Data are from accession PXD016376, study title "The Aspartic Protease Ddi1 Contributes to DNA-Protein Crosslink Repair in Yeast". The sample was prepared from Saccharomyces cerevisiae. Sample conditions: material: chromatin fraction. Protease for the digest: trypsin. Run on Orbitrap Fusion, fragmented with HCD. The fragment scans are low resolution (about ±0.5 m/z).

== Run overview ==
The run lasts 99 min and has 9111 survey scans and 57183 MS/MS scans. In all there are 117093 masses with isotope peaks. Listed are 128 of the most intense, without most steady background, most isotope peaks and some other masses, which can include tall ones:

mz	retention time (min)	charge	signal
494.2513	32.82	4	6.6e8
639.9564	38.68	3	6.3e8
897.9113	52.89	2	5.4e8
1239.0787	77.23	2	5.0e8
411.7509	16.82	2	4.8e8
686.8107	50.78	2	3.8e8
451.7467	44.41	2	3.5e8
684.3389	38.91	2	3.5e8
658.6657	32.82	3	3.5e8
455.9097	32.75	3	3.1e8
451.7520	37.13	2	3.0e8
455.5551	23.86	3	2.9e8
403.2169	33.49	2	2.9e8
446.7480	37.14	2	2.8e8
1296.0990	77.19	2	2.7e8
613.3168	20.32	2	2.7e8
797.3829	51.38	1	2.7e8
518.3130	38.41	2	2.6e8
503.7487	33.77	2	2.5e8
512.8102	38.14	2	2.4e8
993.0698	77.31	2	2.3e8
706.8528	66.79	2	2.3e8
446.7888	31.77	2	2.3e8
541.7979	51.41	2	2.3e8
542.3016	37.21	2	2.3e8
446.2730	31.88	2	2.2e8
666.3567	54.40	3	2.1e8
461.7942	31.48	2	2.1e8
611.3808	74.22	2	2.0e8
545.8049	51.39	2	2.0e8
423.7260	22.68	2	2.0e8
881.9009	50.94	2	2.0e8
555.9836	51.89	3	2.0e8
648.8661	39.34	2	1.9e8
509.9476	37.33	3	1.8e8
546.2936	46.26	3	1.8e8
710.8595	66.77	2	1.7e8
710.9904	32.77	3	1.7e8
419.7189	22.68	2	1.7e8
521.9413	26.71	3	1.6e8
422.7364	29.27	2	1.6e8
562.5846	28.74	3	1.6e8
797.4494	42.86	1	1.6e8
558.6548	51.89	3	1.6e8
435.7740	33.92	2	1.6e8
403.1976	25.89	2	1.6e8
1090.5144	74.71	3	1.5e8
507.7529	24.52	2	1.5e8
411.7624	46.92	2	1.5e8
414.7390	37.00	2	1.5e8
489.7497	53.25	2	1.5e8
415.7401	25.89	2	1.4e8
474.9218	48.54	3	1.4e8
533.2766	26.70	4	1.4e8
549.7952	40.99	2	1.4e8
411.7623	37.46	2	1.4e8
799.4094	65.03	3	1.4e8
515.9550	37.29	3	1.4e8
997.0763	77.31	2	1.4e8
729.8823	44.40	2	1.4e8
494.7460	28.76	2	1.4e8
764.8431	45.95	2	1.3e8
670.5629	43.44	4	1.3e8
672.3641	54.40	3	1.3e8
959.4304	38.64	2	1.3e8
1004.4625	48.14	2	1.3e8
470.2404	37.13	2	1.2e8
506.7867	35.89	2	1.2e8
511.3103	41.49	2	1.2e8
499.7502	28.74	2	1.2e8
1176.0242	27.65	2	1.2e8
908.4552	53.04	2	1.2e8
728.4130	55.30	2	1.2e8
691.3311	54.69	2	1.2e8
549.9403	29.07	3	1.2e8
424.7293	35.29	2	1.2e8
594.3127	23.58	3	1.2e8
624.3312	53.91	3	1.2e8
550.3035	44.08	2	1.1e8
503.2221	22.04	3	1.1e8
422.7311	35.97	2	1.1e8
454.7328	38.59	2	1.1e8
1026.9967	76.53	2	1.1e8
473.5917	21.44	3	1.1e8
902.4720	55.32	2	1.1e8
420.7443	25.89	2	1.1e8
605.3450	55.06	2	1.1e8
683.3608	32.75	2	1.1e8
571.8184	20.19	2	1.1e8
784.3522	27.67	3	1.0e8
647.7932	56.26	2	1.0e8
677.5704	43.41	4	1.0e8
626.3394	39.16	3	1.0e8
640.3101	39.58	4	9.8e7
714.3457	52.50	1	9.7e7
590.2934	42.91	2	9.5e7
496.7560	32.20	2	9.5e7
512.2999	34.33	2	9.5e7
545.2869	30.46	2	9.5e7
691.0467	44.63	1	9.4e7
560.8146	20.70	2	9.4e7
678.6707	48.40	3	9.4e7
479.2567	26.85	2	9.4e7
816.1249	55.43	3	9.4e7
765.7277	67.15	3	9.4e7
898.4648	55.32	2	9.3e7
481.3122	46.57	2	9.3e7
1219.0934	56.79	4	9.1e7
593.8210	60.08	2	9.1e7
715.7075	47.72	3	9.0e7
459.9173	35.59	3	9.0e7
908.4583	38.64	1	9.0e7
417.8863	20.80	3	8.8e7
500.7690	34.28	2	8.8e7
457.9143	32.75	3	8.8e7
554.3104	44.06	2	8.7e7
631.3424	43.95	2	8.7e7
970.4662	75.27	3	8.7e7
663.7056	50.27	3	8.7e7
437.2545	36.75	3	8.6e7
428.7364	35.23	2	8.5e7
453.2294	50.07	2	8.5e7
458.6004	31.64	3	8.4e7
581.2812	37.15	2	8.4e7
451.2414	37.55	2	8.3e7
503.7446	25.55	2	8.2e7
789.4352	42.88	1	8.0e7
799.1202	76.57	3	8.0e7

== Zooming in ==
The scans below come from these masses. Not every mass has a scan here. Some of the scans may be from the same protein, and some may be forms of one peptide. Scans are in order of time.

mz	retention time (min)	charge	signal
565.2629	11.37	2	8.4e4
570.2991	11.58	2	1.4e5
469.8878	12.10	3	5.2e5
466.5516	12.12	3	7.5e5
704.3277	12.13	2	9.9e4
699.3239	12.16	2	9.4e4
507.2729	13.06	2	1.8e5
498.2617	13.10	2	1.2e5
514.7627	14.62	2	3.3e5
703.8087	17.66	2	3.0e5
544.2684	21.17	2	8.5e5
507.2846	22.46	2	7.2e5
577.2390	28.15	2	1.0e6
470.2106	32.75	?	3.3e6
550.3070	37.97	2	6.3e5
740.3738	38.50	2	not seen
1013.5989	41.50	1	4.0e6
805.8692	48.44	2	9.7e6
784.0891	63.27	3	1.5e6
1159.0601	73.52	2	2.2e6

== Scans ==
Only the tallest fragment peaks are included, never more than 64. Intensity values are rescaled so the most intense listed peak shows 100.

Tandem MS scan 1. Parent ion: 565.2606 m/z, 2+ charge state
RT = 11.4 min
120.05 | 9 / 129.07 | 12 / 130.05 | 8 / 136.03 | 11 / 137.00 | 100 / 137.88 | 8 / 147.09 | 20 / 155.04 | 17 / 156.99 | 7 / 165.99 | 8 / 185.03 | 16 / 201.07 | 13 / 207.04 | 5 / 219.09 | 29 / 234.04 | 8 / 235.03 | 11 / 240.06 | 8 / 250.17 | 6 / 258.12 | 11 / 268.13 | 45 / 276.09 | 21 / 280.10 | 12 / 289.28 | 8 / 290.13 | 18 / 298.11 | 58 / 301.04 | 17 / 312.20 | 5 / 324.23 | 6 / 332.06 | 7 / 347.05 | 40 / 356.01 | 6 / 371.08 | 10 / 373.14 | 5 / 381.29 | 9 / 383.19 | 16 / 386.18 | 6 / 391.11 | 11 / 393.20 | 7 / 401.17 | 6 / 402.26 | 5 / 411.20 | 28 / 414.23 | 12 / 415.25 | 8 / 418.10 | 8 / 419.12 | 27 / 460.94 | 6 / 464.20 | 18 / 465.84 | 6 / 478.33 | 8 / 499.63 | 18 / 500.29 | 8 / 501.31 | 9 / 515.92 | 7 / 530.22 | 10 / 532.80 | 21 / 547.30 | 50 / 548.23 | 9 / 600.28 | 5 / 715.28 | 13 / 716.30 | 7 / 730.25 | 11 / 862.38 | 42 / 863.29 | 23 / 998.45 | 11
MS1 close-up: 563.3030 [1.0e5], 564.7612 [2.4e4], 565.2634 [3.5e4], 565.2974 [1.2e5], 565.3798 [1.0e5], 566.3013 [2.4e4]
Fragment assignments: 155.04 [y1], 371.08 [y3], 600.28 [y5], 715.28 [y6], 862.38 [y7], 998.45 [y8], 499.63 [y8++], 268.13 [b2], 530.22 [b4], 137.00 [y1-H2O], 250.17 [b2-H2O], 240.06 [a2], 120.05 [Imm-F], 716.30 [y6 isotope], 863.29 [y7 isotope]
Interpretation: MK[+8.0142]FDNDSEK[+8.0142] 99%

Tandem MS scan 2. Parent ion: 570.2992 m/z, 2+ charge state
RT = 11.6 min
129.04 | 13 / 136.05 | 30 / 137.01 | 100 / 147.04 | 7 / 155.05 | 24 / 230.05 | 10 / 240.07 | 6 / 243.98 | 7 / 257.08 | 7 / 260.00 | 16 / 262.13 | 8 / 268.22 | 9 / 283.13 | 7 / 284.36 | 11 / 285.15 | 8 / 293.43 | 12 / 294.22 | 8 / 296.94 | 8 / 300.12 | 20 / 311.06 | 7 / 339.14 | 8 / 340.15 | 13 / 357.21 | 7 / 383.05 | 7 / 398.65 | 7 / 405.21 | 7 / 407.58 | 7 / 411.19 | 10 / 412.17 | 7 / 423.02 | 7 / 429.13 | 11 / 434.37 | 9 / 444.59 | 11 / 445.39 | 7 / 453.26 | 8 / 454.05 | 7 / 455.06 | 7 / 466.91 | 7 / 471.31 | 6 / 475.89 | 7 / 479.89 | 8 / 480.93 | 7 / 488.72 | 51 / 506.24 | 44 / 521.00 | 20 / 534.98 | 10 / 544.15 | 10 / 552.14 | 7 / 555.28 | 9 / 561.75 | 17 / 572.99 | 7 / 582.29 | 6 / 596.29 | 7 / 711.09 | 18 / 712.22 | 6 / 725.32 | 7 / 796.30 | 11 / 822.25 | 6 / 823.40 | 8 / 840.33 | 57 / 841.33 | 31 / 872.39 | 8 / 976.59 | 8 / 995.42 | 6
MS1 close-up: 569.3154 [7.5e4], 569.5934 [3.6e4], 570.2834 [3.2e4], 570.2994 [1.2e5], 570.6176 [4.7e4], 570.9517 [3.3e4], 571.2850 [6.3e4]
Fragment assignments: 155.05 [y1], 268.22 [y2], 339.14 [y3], 453.26 [y4], 582.29 [y5], 840.33 [y7], 976.59 [y8], 488.72 [y8++], 300.12 [b2], 429.13 [b3], 872.39 [b7], 137.01 [y1-H2O], 822.25 [y7-H2O], 823.40 [y7-NH3], 479.89 [y8-H2O++], 283.13 [b2-NH3], 411.19 [b3-H2O], 841.33 [y7 isotope]
Interpretation: YK[+8.0142]EEENALK[+8.0142] 99%

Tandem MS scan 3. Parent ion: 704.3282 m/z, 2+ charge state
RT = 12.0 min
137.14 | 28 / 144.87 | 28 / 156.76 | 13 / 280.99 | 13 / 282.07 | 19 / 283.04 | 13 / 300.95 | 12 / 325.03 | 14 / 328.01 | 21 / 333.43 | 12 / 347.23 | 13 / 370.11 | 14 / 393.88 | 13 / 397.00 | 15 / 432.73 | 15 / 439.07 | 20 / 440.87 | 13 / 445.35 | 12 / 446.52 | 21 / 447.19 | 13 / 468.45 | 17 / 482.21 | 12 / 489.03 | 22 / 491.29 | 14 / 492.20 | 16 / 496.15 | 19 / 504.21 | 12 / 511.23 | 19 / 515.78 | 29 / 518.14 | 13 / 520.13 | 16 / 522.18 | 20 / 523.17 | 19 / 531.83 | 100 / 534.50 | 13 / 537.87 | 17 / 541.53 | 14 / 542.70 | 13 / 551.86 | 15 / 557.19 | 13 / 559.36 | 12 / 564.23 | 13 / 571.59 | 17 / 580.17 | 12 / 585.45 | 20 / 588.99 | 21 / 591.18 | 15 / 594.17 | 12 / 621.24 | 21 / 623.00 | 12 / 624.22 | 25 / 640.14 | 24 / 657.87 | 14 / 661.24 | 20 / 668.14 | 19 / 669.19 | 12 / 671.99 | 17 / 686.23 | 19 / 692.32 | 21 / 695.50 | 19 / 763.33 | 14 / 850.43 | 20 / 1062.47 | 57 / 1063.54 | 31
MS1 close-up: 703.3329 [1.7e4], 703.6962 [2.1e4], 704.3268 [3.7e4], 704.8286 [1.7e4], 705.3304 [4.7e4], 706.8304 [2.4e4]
Fragment assignments: 522.18 [y4], 621.24 [y5], 692.32 [y6], 763.33 [y7], 850.43 [y8], 1062.47 [y10], 531.83 [y10++], 144.87 [b2], 504.21 [y4-H2O], 328.01 [b4-H2O], 695.50 [precursor-H2O++], 1063.54 [y10 isotope]
Interpretation: SGSNPDSAAVEHAR[+10.0083] 99%

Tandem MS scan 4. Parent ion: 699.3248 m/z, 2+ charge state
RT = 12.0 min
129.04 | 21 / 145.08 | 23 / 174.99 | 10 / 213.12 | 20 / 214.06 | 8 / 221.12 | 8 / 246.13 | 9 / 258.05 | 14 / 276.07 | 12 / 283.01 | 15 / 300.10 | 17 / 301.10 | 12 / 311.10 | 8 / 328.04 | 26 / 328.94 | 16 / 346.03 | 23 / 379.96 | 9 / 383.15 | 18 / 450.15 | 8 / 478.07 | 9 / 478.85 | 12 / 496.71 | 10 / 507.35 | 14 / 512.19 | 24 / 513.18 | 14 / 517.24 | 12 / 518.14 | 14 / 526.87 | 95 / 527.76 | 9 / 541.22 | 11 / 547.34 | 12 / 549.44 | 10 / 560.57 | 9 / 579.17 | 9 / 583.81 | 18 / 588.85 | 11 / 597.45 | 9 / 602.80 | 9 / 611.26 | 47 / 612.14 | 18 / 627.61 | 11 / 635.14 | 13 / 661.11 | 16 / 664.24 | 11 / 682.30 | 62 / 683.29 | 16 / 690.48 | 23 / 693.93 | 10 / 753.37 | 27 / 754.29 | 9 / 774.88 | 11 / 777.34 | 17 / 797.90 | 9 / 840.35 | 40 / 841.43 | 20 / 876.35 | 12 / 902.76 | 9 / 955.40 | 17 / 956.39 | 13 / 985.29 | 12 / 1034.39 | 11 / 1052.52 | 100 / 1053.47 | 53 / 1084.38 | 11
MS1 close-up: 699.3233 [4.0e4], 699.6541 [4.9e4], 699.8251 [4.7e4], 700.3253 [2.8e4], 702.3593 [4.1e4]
Relative to scan 3, this peptide measures about 10.01 Da lighter. Shared peaks include that scan's b2. Moved by the same mass: scan 3's y4 to 512.19, y5 to 611.26, y6 to 682.30, y7 to 753.37, y8 to 840.35.
Fragment assignments: 174.99 [y1], 246.13 [y2], 383.15 [y3], 512.19 [y4], 611.26 [y5], 682.30 [y6], 753.37 [y7], 840.35 [y8], 955.40 [y9], 1052.52 [y10], 526.87 [y10++], 583.81 [y11++], 145.08 [b2], 346.03 [b4], 328.04 [b4-H2O], 541.22 [b6-NH3], 690.48 [precursor-H2O++], 612.14 [y5 isotope], 683.29 [y6 isotope], 754.29 [y7 isotope], 841.43 [y8 isotope], 956.39 [y9 isotope], 1053.47 [y10 isotope]
Interpretation: SGSNPDSAAVEHAR 99%

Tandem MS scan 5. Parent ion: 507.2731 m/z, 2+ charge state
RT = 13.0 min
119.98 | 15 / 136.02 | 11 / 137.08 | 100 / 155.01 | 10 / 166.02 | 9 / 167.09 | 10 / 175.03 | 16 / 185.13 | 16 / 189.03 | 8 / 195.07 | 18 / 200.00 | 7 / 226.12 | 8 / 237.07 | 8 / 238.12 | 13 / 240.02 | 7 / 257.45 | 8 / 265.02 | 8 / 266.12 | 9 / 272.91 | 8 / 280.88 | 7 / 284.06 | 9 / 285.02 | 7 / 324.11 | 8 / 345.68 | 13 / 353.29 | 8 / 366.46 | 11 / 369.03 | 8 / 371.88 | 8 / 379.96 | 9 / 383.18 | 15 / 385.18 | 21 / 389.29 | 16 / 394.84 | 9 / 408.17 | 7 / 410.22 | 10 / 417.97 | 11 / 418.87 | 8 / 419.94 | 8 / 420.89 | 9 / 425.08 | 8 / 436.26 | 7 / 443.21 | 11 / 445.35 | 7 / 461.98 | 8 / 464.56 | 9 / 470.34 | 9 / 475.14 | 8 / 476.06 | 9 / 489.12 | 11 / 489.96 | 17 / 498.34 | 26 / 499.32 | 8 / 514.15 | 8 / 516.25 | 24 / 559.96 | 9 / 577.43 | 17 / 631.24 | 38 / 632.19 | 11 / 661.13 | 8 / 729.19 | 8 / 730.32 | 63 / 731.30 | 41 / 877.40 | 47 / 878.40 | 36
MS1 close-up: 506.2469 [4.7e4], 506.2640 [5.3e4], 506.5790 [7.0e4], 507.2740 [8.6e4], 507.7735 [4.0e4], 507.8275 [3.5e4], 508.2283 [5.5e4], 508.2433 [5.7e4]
Fragment assignments: 185.13 [y1], 516.25 [y4], 631.24 [y5], 730.32 [y6], 877.40 [y7], 284.06 [b2], 383.18 [b3], 167.09 [y1-H2O], 266.12 [b2-H2O], 119.98 [Imm-F], 632.19 [y5 isotope]
Interpretation: K[+8.0142]FVDETTR[+10.0083] 99%

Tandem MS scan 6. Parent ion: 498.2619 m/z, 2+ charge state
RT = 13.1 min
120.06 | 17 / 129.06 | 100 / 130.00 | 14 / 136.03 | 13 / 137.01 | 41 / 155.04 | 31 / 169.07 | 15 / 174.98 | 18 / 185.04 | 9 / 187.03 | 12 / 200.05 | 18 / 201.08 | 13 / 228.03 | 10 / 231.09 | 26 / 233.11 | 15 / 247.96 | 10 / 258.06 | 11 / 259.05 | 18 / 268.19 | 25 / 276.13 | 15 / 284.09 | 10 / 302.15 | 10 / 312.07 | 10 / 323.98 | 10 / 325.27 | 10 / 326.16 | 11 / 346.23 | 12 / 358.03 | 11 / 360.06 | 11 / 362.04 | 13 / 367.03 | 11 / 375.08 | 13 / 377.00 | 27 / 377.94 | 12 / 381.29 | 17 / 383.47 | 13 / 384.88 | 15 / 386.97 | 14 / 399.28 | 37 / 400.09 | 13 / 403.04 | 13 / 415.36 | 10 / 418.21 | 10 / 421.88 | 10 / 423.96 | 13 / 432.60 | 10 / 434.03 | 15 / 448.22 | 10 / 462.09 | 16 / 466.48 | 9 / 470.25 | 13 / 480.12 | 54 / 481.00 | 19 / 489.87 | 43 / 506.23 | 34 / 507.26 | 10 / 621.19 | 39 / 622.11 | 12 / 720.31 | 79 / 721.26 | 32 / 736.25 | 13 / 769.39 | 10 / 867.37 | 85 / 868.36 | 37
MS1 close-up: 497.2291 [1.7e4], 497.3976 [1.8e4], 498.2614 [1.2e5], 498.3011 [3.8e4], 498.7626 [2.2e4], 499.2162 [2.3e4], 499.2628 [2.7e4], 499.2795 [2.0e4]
Fragment assignments: 174.98 [y1], 377.00 [y3], 506.23 [y4], 621.19 [y5], 720.31 [y6], 867.37 [y7], 375.08 [b3], 258.06 [b2-H2O or y2-H2O], 259.05 [b2-NH3 or y2-NH3], 276.13 [y2 or b2], 120.06 [Imm-F], 507.26 [y4 isotope], 622.11 [y5 isotope], 721.26 [y6 isotope], 868.36 [y7 isotope]
Interpretation: KFVDETTR 99%

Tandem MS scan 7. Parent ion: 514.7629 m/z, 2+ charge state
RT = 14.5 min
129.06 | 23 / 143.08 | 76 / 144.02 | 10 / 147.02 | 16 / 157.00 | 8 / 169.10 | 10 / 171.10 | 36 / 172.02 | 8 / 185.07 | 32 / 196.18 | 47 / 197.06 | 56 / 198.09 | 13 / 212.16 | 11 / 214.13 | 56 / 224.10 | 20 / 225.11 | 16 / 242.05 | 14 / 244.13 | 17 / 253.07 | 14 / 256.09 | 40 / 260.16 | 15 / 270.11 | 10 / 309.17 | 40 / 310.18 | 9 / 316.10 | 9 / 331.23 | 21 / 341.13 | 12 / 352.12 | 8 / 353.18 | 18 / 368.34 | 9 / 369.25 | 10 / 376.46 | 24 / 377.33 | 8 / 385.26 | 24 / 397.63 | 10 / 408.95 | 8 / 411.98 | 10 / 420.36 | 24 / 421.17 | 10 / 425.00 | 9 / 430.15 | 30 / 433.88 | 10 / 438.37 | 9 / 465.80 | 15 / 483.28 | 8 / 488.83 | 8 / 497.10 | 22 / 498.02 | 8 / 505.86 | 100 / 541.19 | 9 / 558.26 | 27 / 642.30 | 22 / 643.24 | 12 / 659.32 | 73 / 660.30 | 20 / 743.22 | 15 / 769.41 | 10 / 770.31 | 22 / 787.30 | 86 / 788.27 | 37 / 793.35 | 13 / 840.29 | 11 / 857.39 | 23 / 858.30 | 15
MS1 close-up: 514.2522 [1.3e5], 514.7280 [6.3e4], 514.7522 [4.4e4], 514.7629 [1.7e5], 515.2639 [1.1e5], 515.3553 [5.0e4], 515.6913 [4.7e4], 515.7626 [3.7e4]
Fragment assignments: 185.07 [y1], 316.10 [y2], 430.15 [y3], 558.26 [y4], 659.32 [y5], 787.30 [y6], 242.05 [b2], 541.19 [y4-NH3], 770.31 [y6-NH3], 224.10 [b2-H2O], 352.12 [b3-H2O], 353.18 [b3-NH3], 214.13 [a2], 505.86 [precursor-H2O++], 660.30 [y5 isotope], 788.27 [y6 isotope]
Interpretation: QIQTQNMR[+10.0083] 99%

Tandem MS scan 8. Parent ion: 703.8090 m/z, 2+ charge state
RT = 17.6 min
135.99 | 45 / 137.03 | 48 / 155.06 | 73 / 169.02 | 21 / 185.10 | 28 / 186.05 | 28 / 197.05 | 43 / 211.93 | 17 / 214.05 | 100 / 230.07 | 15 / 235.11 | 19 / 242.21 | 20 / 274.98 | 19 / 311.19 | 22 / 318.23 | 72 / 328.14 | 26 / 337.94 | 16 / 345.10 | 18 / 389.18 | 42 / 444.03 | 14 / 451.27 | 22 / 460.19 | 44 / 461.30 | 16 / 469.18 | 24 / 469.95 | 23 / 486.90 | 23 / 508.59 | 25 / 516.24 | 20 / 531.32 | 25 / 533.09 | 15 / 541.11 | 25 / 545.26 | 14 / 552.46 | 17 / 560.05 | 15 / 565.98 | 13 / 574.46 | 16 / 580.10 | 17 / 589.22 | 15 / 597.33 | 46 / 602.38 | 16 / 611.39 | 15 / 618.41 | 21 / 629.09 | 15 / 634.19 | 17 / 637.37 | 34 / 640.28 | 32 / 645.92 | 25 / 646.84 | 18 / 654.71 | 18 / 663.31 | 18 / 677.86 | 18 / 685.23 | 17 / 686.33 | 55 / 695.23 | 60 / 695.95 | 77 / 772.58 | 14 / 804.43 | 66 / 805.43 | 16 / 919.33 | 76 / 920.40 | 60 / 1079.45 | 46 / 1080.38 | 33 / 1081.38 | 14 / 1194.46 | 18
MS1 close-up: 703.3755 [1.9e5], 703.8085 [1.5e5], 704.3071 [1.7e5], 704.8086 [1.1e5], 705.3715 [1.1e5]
Fragment assignments: no assignments
Interpretation: no confident match

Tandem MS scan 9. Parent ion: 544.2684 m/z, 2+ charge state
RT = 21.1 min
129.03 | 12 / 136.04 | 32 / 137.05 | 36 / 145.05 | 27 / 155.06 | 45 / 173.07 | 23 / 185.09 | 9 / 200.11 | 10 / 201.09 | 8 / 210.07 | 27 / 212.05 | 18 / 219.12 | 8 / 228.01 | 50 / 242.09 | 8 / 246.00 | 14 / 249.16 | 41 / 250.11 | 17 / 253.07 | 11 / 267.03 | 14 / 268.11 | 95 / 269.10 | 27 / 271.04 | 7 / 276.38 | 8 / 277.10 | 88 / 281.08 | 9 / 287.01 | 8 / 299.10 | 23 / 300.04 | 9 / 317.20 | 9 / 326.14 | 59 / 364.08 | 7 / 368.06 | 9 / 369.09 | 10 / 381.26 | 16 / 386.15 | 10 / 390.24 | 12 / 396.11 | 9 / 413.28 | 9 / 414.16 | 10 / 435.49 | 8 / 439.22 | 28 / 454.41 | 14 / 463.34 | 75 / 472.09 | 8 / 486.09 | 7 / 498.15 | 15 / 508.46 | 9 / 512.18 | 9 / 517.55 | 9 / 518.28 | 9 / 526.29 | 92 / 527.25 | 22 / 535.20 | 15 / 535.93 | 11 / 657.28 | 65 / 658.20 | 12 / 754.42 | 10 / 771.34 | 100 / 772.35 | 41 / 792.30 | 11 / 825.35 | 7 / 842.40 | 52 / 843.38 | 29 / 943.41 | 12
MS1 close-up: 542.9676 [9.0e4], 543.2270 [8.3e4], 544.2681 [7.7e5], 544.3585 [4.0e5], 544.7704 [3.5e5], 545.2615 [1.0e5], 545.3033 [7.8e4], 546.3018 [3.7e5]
Fragment assignments: 155.06 [y1], 212.05 [y2], 269.10 [y3], 326.14 [y4], 439.22 [y5], 526.29 [y6], 657.28 [y7], 771.34 [y8], 386.15 [y8++], 842.40 [y9], 943.41 [y10], 145.05 [b2], 246.00 [b3], 317.20 [b4], 137.05 [y1-H2O], 825.35 [y9-NH3], 228.01 [b3-H2O], 299.10 [b4-H2O], 414.16 [b5-NH3], 535.20 [precursor-H2O++], 527.25 [y6 isotope], 658.20 [y7 isotope], 772.35 [y8 isotope], 843.38 [y9 isotope]
Interpretation: GSTANMSLGGGK[+8.0142] 99%

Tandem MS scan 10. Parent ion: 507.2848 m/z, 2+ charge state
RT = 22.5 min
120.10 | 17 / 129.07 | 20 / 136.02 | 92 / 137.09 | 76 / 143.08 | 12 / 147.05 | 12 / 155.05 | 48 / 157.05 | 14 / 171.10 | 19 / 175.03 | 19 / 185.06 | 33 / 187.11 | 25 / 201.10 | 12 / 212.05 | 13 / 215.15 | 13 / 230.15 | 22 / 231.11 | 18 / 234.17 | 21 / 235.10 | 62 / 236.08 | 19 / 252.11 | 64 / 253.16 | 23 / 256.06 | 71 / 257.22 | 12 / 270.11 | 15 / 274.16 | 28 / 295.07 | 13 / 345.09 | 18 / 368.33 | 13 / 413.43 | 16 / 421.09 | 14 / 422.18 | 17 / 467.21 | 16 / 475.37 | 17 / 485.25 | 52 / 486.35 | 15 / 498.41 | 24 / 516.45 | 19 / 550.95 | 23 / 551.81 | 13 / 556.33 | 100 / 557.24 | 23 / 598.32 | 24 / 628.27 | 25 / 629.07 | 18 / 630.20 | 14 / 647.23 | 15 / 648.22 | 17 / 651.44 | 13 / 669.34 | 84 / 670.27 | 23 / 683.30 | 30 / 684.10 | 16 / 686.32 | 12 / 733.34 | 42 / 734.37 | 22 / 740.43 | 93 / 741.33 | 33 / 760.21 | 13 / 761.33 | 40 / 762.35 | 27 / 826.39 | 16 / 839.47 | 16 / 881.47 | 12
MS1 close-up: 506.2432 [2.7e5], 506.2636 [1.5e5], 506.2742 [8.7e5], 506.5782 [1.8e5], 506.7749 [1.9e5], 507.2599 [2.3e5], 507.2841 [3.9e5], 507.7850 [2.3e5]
Fragment assignments: 185.06 [y1], 485.25 [y4], 556.33 [y5], 669.34 [y6], 740.43 [y7], 839.47 [y8], 175.03 [b2], 274.16 [b3], 345.09 [b4], 467.21 [y4-H2O], 157.05 [b2-H2O], 256.06 [b3-H2O], 147.05 [a2], 498.41 [precursor-H2O++], 486.35 [y4 isotope], 557.24 [y5 isotope], 670.27 [y6 isotope], 741.33 [y7 isotope]
Interpretation: SSVALATAQR[+10.0083] 99%

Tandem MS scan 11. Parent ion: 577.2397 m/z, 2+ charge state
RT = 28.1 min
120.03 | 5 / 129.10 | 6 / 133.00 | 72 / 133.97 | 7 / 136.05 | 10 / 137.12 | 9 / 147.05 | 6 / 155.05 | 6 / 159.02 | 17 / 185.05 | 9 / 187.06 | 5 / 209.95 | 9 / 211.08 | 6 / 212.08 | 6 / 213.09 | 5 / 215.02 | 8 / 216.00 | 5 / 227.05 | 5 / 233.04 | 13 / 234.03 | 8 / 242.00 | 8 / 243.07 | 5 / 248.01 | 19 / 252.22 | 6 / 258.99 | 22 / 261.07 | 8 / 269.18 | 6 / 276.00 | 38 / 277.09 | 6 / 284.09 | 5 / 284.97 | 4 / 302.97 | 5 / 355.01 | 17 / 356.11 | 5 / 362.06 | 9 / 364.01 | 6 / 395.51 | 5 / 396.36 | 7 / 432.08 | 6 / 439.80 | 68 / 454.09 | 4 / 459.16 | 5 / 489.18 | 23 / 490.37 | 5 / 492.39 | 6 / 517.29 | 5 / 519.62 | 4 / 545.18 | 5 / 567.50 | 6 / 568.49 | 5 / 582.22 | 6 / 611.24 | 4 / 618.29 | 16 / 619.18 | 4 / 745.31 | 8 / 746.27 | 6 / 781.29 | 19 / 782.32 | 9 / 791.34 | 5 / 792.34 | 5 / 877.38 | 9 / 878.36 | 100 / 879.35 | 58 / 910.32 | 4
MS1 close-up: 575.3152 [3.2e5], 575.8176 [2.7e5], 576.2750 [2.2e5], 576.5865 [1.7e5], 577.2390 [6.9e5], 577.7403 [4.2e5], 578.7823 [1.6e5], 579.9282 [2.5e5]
Fragment assignments: 155.05 [y1], 212.08 [y2], 269.18 [y3], 432.08 [y4], 489.18 [y5], 618.29 [y6], 781.29 [y7], 878.36 [y8], 439.80 [y8++], 276.00 [b2], 258.99 [b2-NH3], 355.01 [b3-H2O], 248.01 [a2], 136.05 [Imm-Y], 356.11 [b3-H2O isotope], 490.37 [y5 isotope], 619.18 [y6 isotope], 782.32 [y7 isotope], 879.35 [y8 isotope]
Interpretation: DC[+57.0215]PYEGYGGK[+8.0142] 99%

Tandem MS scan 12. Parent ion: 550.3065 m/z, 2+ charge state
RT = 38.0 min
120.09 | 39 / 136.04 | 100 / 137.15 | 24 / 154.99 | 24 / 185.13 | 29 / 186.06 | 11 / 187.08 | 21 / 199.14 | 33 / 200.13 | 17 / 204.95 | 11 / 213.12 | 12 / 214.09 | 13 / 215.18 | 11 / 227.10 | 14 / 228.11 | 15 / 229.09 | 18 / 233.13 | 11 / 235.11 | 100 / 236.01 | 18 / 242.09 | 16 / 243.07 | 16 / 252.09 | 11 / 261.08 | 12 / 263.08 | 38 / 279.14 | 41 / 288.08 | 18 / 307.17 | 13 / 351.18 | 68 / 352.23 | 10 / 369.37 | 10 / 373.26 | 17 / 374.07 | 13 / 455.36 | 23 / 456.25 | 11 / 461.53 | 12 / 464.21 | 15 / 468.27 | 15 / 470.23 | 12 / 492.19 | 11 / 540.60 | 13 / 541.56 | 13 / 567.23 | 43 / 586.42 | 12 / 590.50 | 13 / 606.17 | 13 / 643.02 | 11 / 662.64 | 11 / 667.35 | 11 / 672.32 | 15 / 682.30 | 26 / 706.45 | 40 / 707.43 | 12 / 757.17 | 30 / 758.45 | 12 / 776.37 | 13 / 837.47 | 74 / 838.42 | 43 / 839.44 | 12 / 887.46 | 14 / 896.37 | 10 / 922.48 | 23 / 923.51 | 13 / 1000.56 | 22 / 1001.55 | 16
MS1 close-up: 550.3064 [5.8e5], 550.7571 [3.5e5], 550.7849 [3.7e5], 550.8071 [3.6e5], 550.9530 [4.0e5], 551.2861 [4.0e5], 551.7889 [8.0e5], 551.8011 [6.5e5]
Fragment assignments: 154.99 [y1], 351.18 [y3], 464.21 [y4], 706.45 [y6], 837.47 [y7], 1000.56 [y8], 263.08 [b2], 235.11 [a2], 136.04 [Imm-Y], 352.23 [y3 isotope], 707.43 [y6 isotope], 838.42 [y7 isotope], 1001.55 [y8 isotope]
Interpretation: VYMNQLPVK[+8.0142] 99%

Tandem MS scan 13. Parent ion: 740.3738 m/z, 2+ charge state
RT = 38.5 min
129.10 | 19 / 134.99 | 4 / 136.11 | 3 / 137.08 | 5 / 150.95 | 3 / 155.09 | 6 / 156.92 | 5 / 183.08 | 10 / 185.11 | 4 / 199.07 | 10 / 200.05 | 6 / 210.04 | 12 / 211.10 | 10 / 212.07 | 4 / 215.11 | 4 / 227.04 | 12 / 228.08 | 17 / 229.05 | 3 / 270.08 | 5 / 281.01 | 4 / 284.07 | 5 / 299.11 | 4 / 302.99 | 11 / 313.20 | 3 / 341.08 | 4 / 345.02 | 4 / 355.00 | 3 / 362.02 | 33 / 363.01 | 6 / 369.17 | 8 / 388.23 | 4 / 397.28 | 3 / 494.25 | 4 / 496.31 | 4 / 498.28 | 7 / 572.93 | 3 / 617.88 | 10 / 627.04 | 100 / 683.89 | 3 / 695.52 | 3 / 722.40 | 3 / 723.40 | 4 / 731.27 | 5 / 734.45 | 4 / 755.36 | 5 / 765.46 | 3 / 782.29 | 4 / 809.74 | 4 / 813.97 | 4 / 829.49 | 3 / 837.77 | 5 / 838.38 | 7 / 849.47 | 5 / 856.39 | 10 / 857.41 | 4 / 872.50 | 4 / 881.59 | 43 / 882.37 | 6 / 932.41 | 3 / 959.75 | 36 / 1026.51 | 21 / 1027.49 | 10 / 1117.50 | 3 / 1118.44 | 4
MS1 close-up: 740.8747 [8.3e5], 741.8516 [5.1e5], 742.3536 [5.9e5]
Fragment assignments: 155.09 [y1], 270.08 [y2], 369.17 [y3], 498.28 [y4], 755.36 [y6], 856.39 [y7], 1026.51 [y9], 627.04 [y11++], 683.89 [y12++], 228.08 [b2], 137.08 [y1-H2O], 838.38 [y7-H2O], 617.88 [y11-H2O++], 210.04 [b2-H2O], 494.25 [b5-NH3], 857.41 [y7 isotope], 1027.49 [y9 isotope]
Interpretation: LNPEGLTQEEVDK[+8.0142] 99%

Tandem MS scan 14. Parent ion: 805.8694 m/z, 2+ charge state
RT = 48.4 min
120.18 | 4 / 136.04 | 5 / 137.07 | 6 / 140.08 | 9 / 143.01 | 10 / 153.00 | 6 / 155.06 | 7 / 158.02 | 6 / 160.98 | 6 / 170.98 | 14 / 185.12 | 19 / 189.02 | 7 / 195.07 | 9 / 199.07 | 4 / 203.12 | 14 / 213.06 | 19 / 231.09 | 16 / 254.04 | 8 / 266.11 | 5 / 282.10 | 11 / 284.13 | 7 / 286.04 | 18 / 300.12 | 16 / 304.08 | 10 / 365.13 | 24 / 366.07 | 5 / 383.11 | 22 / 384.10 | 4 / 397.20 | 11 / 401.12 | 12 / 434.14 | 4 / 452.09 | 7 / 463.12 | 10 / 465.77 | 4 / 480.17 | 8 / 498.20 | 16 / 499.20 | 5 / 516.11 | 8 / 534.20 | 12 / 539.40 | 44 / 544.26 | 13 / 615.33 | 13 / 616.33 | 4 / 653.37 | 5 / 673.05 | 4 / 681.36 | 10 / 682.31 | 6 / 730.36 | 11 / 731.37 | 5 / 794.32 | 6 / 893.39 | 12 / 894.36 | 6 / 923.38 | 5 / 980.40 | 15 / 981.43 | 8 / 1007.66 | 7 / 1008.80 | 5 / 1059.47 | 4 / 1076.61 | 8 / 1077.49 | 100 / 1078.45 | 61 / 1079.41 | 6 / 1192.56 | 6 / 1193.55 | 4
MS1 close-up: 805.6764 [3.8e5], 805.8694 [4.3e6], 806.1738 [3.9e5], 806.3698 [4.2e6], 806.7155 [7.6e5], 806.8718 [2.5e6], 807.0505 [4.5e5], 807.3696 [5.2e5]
Fragment assignments: 155.06 [y1], 284.13 [y2], 397.20 [y3], 544.26 [y4], 615.33 [y5], 730.36 [y6], 893.39 [y7], 980.40 [y8], 1077.49 [y9], 539.40 [y9++], 1192.56 [y10], 231.09 [b2], 534.20 [b5], 137.07 [y1-H2O], 266.11 [y2-H2O], 1059.47 [y9-H2O], 213.06 [b2-H2O], 300.12 [b3-H2O], 401.12 [b4-H2O], 516.11 [b5-H2O], 203.12 [a2], 120.18 [Imm-F], 136.04 [Imm-Y], 616.33 [y5 isotope], 731.37 [y6 isotope], 894.36 [y7 isotope], 981.43 [y8 isotope], 1078.45 [y9 isotope], 1193.55 [y10 isotope]
Interpretation: ETSTDPSYDAFLEK[+8.0142] 99%

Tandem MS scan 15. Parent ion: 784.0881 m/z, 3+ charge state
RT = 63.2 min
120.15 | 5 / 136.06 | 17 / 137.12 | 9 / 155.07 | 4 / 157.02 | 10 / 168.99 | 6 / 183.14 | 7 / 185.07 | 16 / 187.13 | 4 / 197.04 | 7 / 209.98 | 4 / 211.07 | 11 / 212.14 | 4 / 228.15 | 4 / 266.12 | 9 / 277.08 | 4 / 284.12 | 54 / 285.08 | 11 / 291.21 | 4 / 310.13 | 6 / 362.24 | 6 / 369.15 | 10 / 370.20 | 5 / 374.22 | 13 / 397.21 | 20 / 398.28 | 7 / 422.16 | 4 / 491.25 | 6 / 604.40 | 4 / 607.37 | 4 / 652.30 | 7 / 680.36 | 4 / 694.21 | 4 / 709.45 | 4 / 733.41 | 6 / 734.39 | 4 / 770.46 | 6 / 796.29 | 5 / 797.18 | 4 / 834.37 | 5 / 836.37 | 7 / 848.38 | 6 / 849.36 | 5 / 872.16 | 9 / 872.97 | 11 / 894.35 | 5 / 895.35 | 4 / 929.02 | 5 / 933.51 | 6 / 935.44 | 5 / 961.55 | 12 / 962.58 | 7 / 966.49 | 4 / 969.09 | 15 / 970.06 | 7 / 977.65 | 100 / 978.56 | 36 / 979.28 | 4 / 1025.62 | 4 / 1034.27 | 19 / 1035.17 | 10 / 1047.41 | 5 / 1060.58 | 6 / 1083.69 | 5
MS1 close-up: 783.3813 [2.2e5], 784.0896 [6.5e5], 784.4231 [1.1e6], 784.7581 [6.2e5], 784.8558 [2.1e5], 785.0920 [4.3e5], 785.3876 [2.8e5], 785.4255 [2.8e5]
Fragment assignments: 155.07 [y1], 291.21 [y2], 362.24 [y3], 491.25 [y4], 604.40 [y5], 733.41 [y6], 848.38 [y7], 961.55 [y8], 1060.58 [y9], 709.45 [y12++], 872.16 [y14++], 929.02 [y15++], 977.65 [y16++], 1034.27 [y17++], 1083.69 [y18++], 185.07 [b2], 284.12 [b3], 397.21 [b4], 607.37 [b6], 770.46 [b7], 933.51 [b8], 1047.41 [b9], 266.12 [b3-H2O], 157.02 [a2], 369.15 [a4], 136.06 [Imm-Y], 398.28 [b4 isotope], 962.58 [y8 isotope]
Interpretation: SPVLPLYYNQDVLDELEAK[+8.0142]K[+8.0142] 99%

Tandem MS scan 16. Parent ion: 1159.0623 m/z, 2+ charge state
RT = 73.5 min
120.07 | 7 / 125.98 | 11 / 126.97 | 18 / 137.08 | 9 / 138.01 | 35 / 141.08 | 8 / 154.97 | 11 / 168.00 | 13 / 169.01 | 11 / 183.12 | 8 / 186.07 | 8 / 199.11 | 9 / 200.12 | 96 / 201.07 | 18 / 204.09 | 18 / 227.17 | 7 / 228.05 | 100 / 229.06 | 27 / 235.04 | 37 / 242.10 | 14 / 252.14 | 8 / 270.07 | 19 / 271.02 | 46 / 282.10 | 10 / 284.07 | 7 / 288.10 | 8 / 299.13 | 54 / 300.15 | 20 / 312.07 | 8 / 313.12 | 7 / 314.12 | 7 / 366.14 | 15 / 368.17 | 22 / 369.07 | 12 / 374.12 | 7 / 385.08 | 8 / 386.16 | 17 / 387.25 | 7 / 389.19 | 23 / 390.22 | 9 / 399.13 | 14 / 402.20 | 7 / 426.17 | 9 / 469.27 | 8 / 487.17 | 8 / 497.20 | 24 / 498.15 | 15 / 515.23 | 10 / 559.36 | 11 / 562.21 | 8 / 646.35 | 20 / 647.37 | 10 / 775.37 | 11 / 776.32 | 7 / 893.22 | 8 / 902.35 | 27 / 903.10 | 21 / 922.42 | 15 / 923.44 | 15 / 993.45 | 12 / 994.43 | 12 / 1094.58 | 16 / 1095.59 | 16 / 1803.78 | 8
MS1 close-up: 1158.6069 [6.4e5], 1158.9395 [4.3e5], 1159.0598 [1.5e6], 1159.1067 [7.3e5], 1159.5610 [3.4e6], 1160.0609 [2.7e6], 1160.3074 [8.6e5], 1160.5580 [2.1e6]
Fragment assignments: 154.97 [y1], 242.10 [y2], 389.19 [y3], 559.36 [y5], 646.35 [y6], 775.37 [y7], 922.42 [y8], 993.45 [y9], 1094.58 [y10], 228.05 [b2], 299.13 [b3], 386.16 [b4], 515.23 [b5], 137.08 [y1-H2O], 138.01 [y1-NH3], 282.10 [b3-NH3], 368.17 [b4-H2O], 497.20 [b5-H2O], 200.12 [a2], 271.02 [a3], 487.17 [a5], 120.07 [Imm-F], 647.37 [y6 isotope]
Interpretation: NIASEPATEYFTAFESGIFSK[+8.0142] 99%

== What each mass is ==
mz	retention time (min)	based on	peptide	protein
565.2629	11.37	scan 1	MK[+8.0142]FDNDSEK[+8.0142]	SFH5
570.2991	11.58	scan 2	YK[+8.0142]EEENALK[+8.0142]	CDC12
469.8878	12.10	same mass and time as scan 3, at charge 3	SGSNPDSAAVEHAR[+10.0083]	CDC12
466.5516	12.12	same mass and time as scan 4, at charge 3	SGSNPDSAAVEHAR	CDC12
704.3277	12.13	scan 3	SGSNPDSAAVEHAR[+10.0083]	CDC12
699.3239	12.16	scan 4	SGSNPDSAAVEHAR	CDC12
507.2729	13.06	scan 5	K[+8.0142]FVDETTR[+10.0083]	SFH5
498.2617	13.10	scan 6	KFVDETTR	SFH5
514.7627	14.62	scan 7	QIQTQNMR[+10.0083]	OST1
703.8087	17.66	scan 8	unassigned	-
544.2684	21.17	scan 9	GSTANMSLGGGK[+8.0142]	PRB1
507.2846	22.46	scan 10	SSVALATAQR[+10.0083]	NOP13
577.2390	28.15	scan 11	DC[+57.0215]PYEGYGGK[+8.0142]	SFH5
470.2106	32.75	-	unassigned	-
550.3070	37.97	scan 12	VYMNQLPVK[+8.0142]	CIC1
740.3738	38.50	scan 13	LNPEGLTQEEVDK[+8.0142]	SFH5
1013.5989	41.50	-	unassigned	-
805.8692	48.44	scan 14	ETSTDPSYDAFLEK[+8.0142]	COF1
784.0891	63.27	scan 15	SPVLPLYYNQDVLDELEAK[+8.0142]K[+8.0142]	CIC1
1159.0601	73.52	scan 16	NIASEPATEYFTAFESGIFSK[+8.0142]	OST1

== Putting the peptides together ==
- Scans 1, 5, 6, 11 and 13: 4 peptides of Phosphatidylinositol transfer protein SFH5 (SFH5, P47008). These scans cover residues 1-9, 38-50, 227-234 and 252-261 of its 294 residues.
- Scans 2, 3 and 4: 2 peptides of Cell division control protein 12 (CDC12, P32468). These scans cover residues 222-235 and 342-350 of its 407 residues.
- Scans 7 and 16: 2 peptides of Dolichyl-diphosphooligosaccharide--protein glycosyltransferase subunit 1 (OST1, P41543). These scans cover residues 57-77 and 276-283 of its 476 residues.
- Scans 12 and 15: 2 peptides of Proteasome-interacting protein CIC1 (CIC1, P38779). These scans cover residues 229-237 and 286-305 of its 376 residues.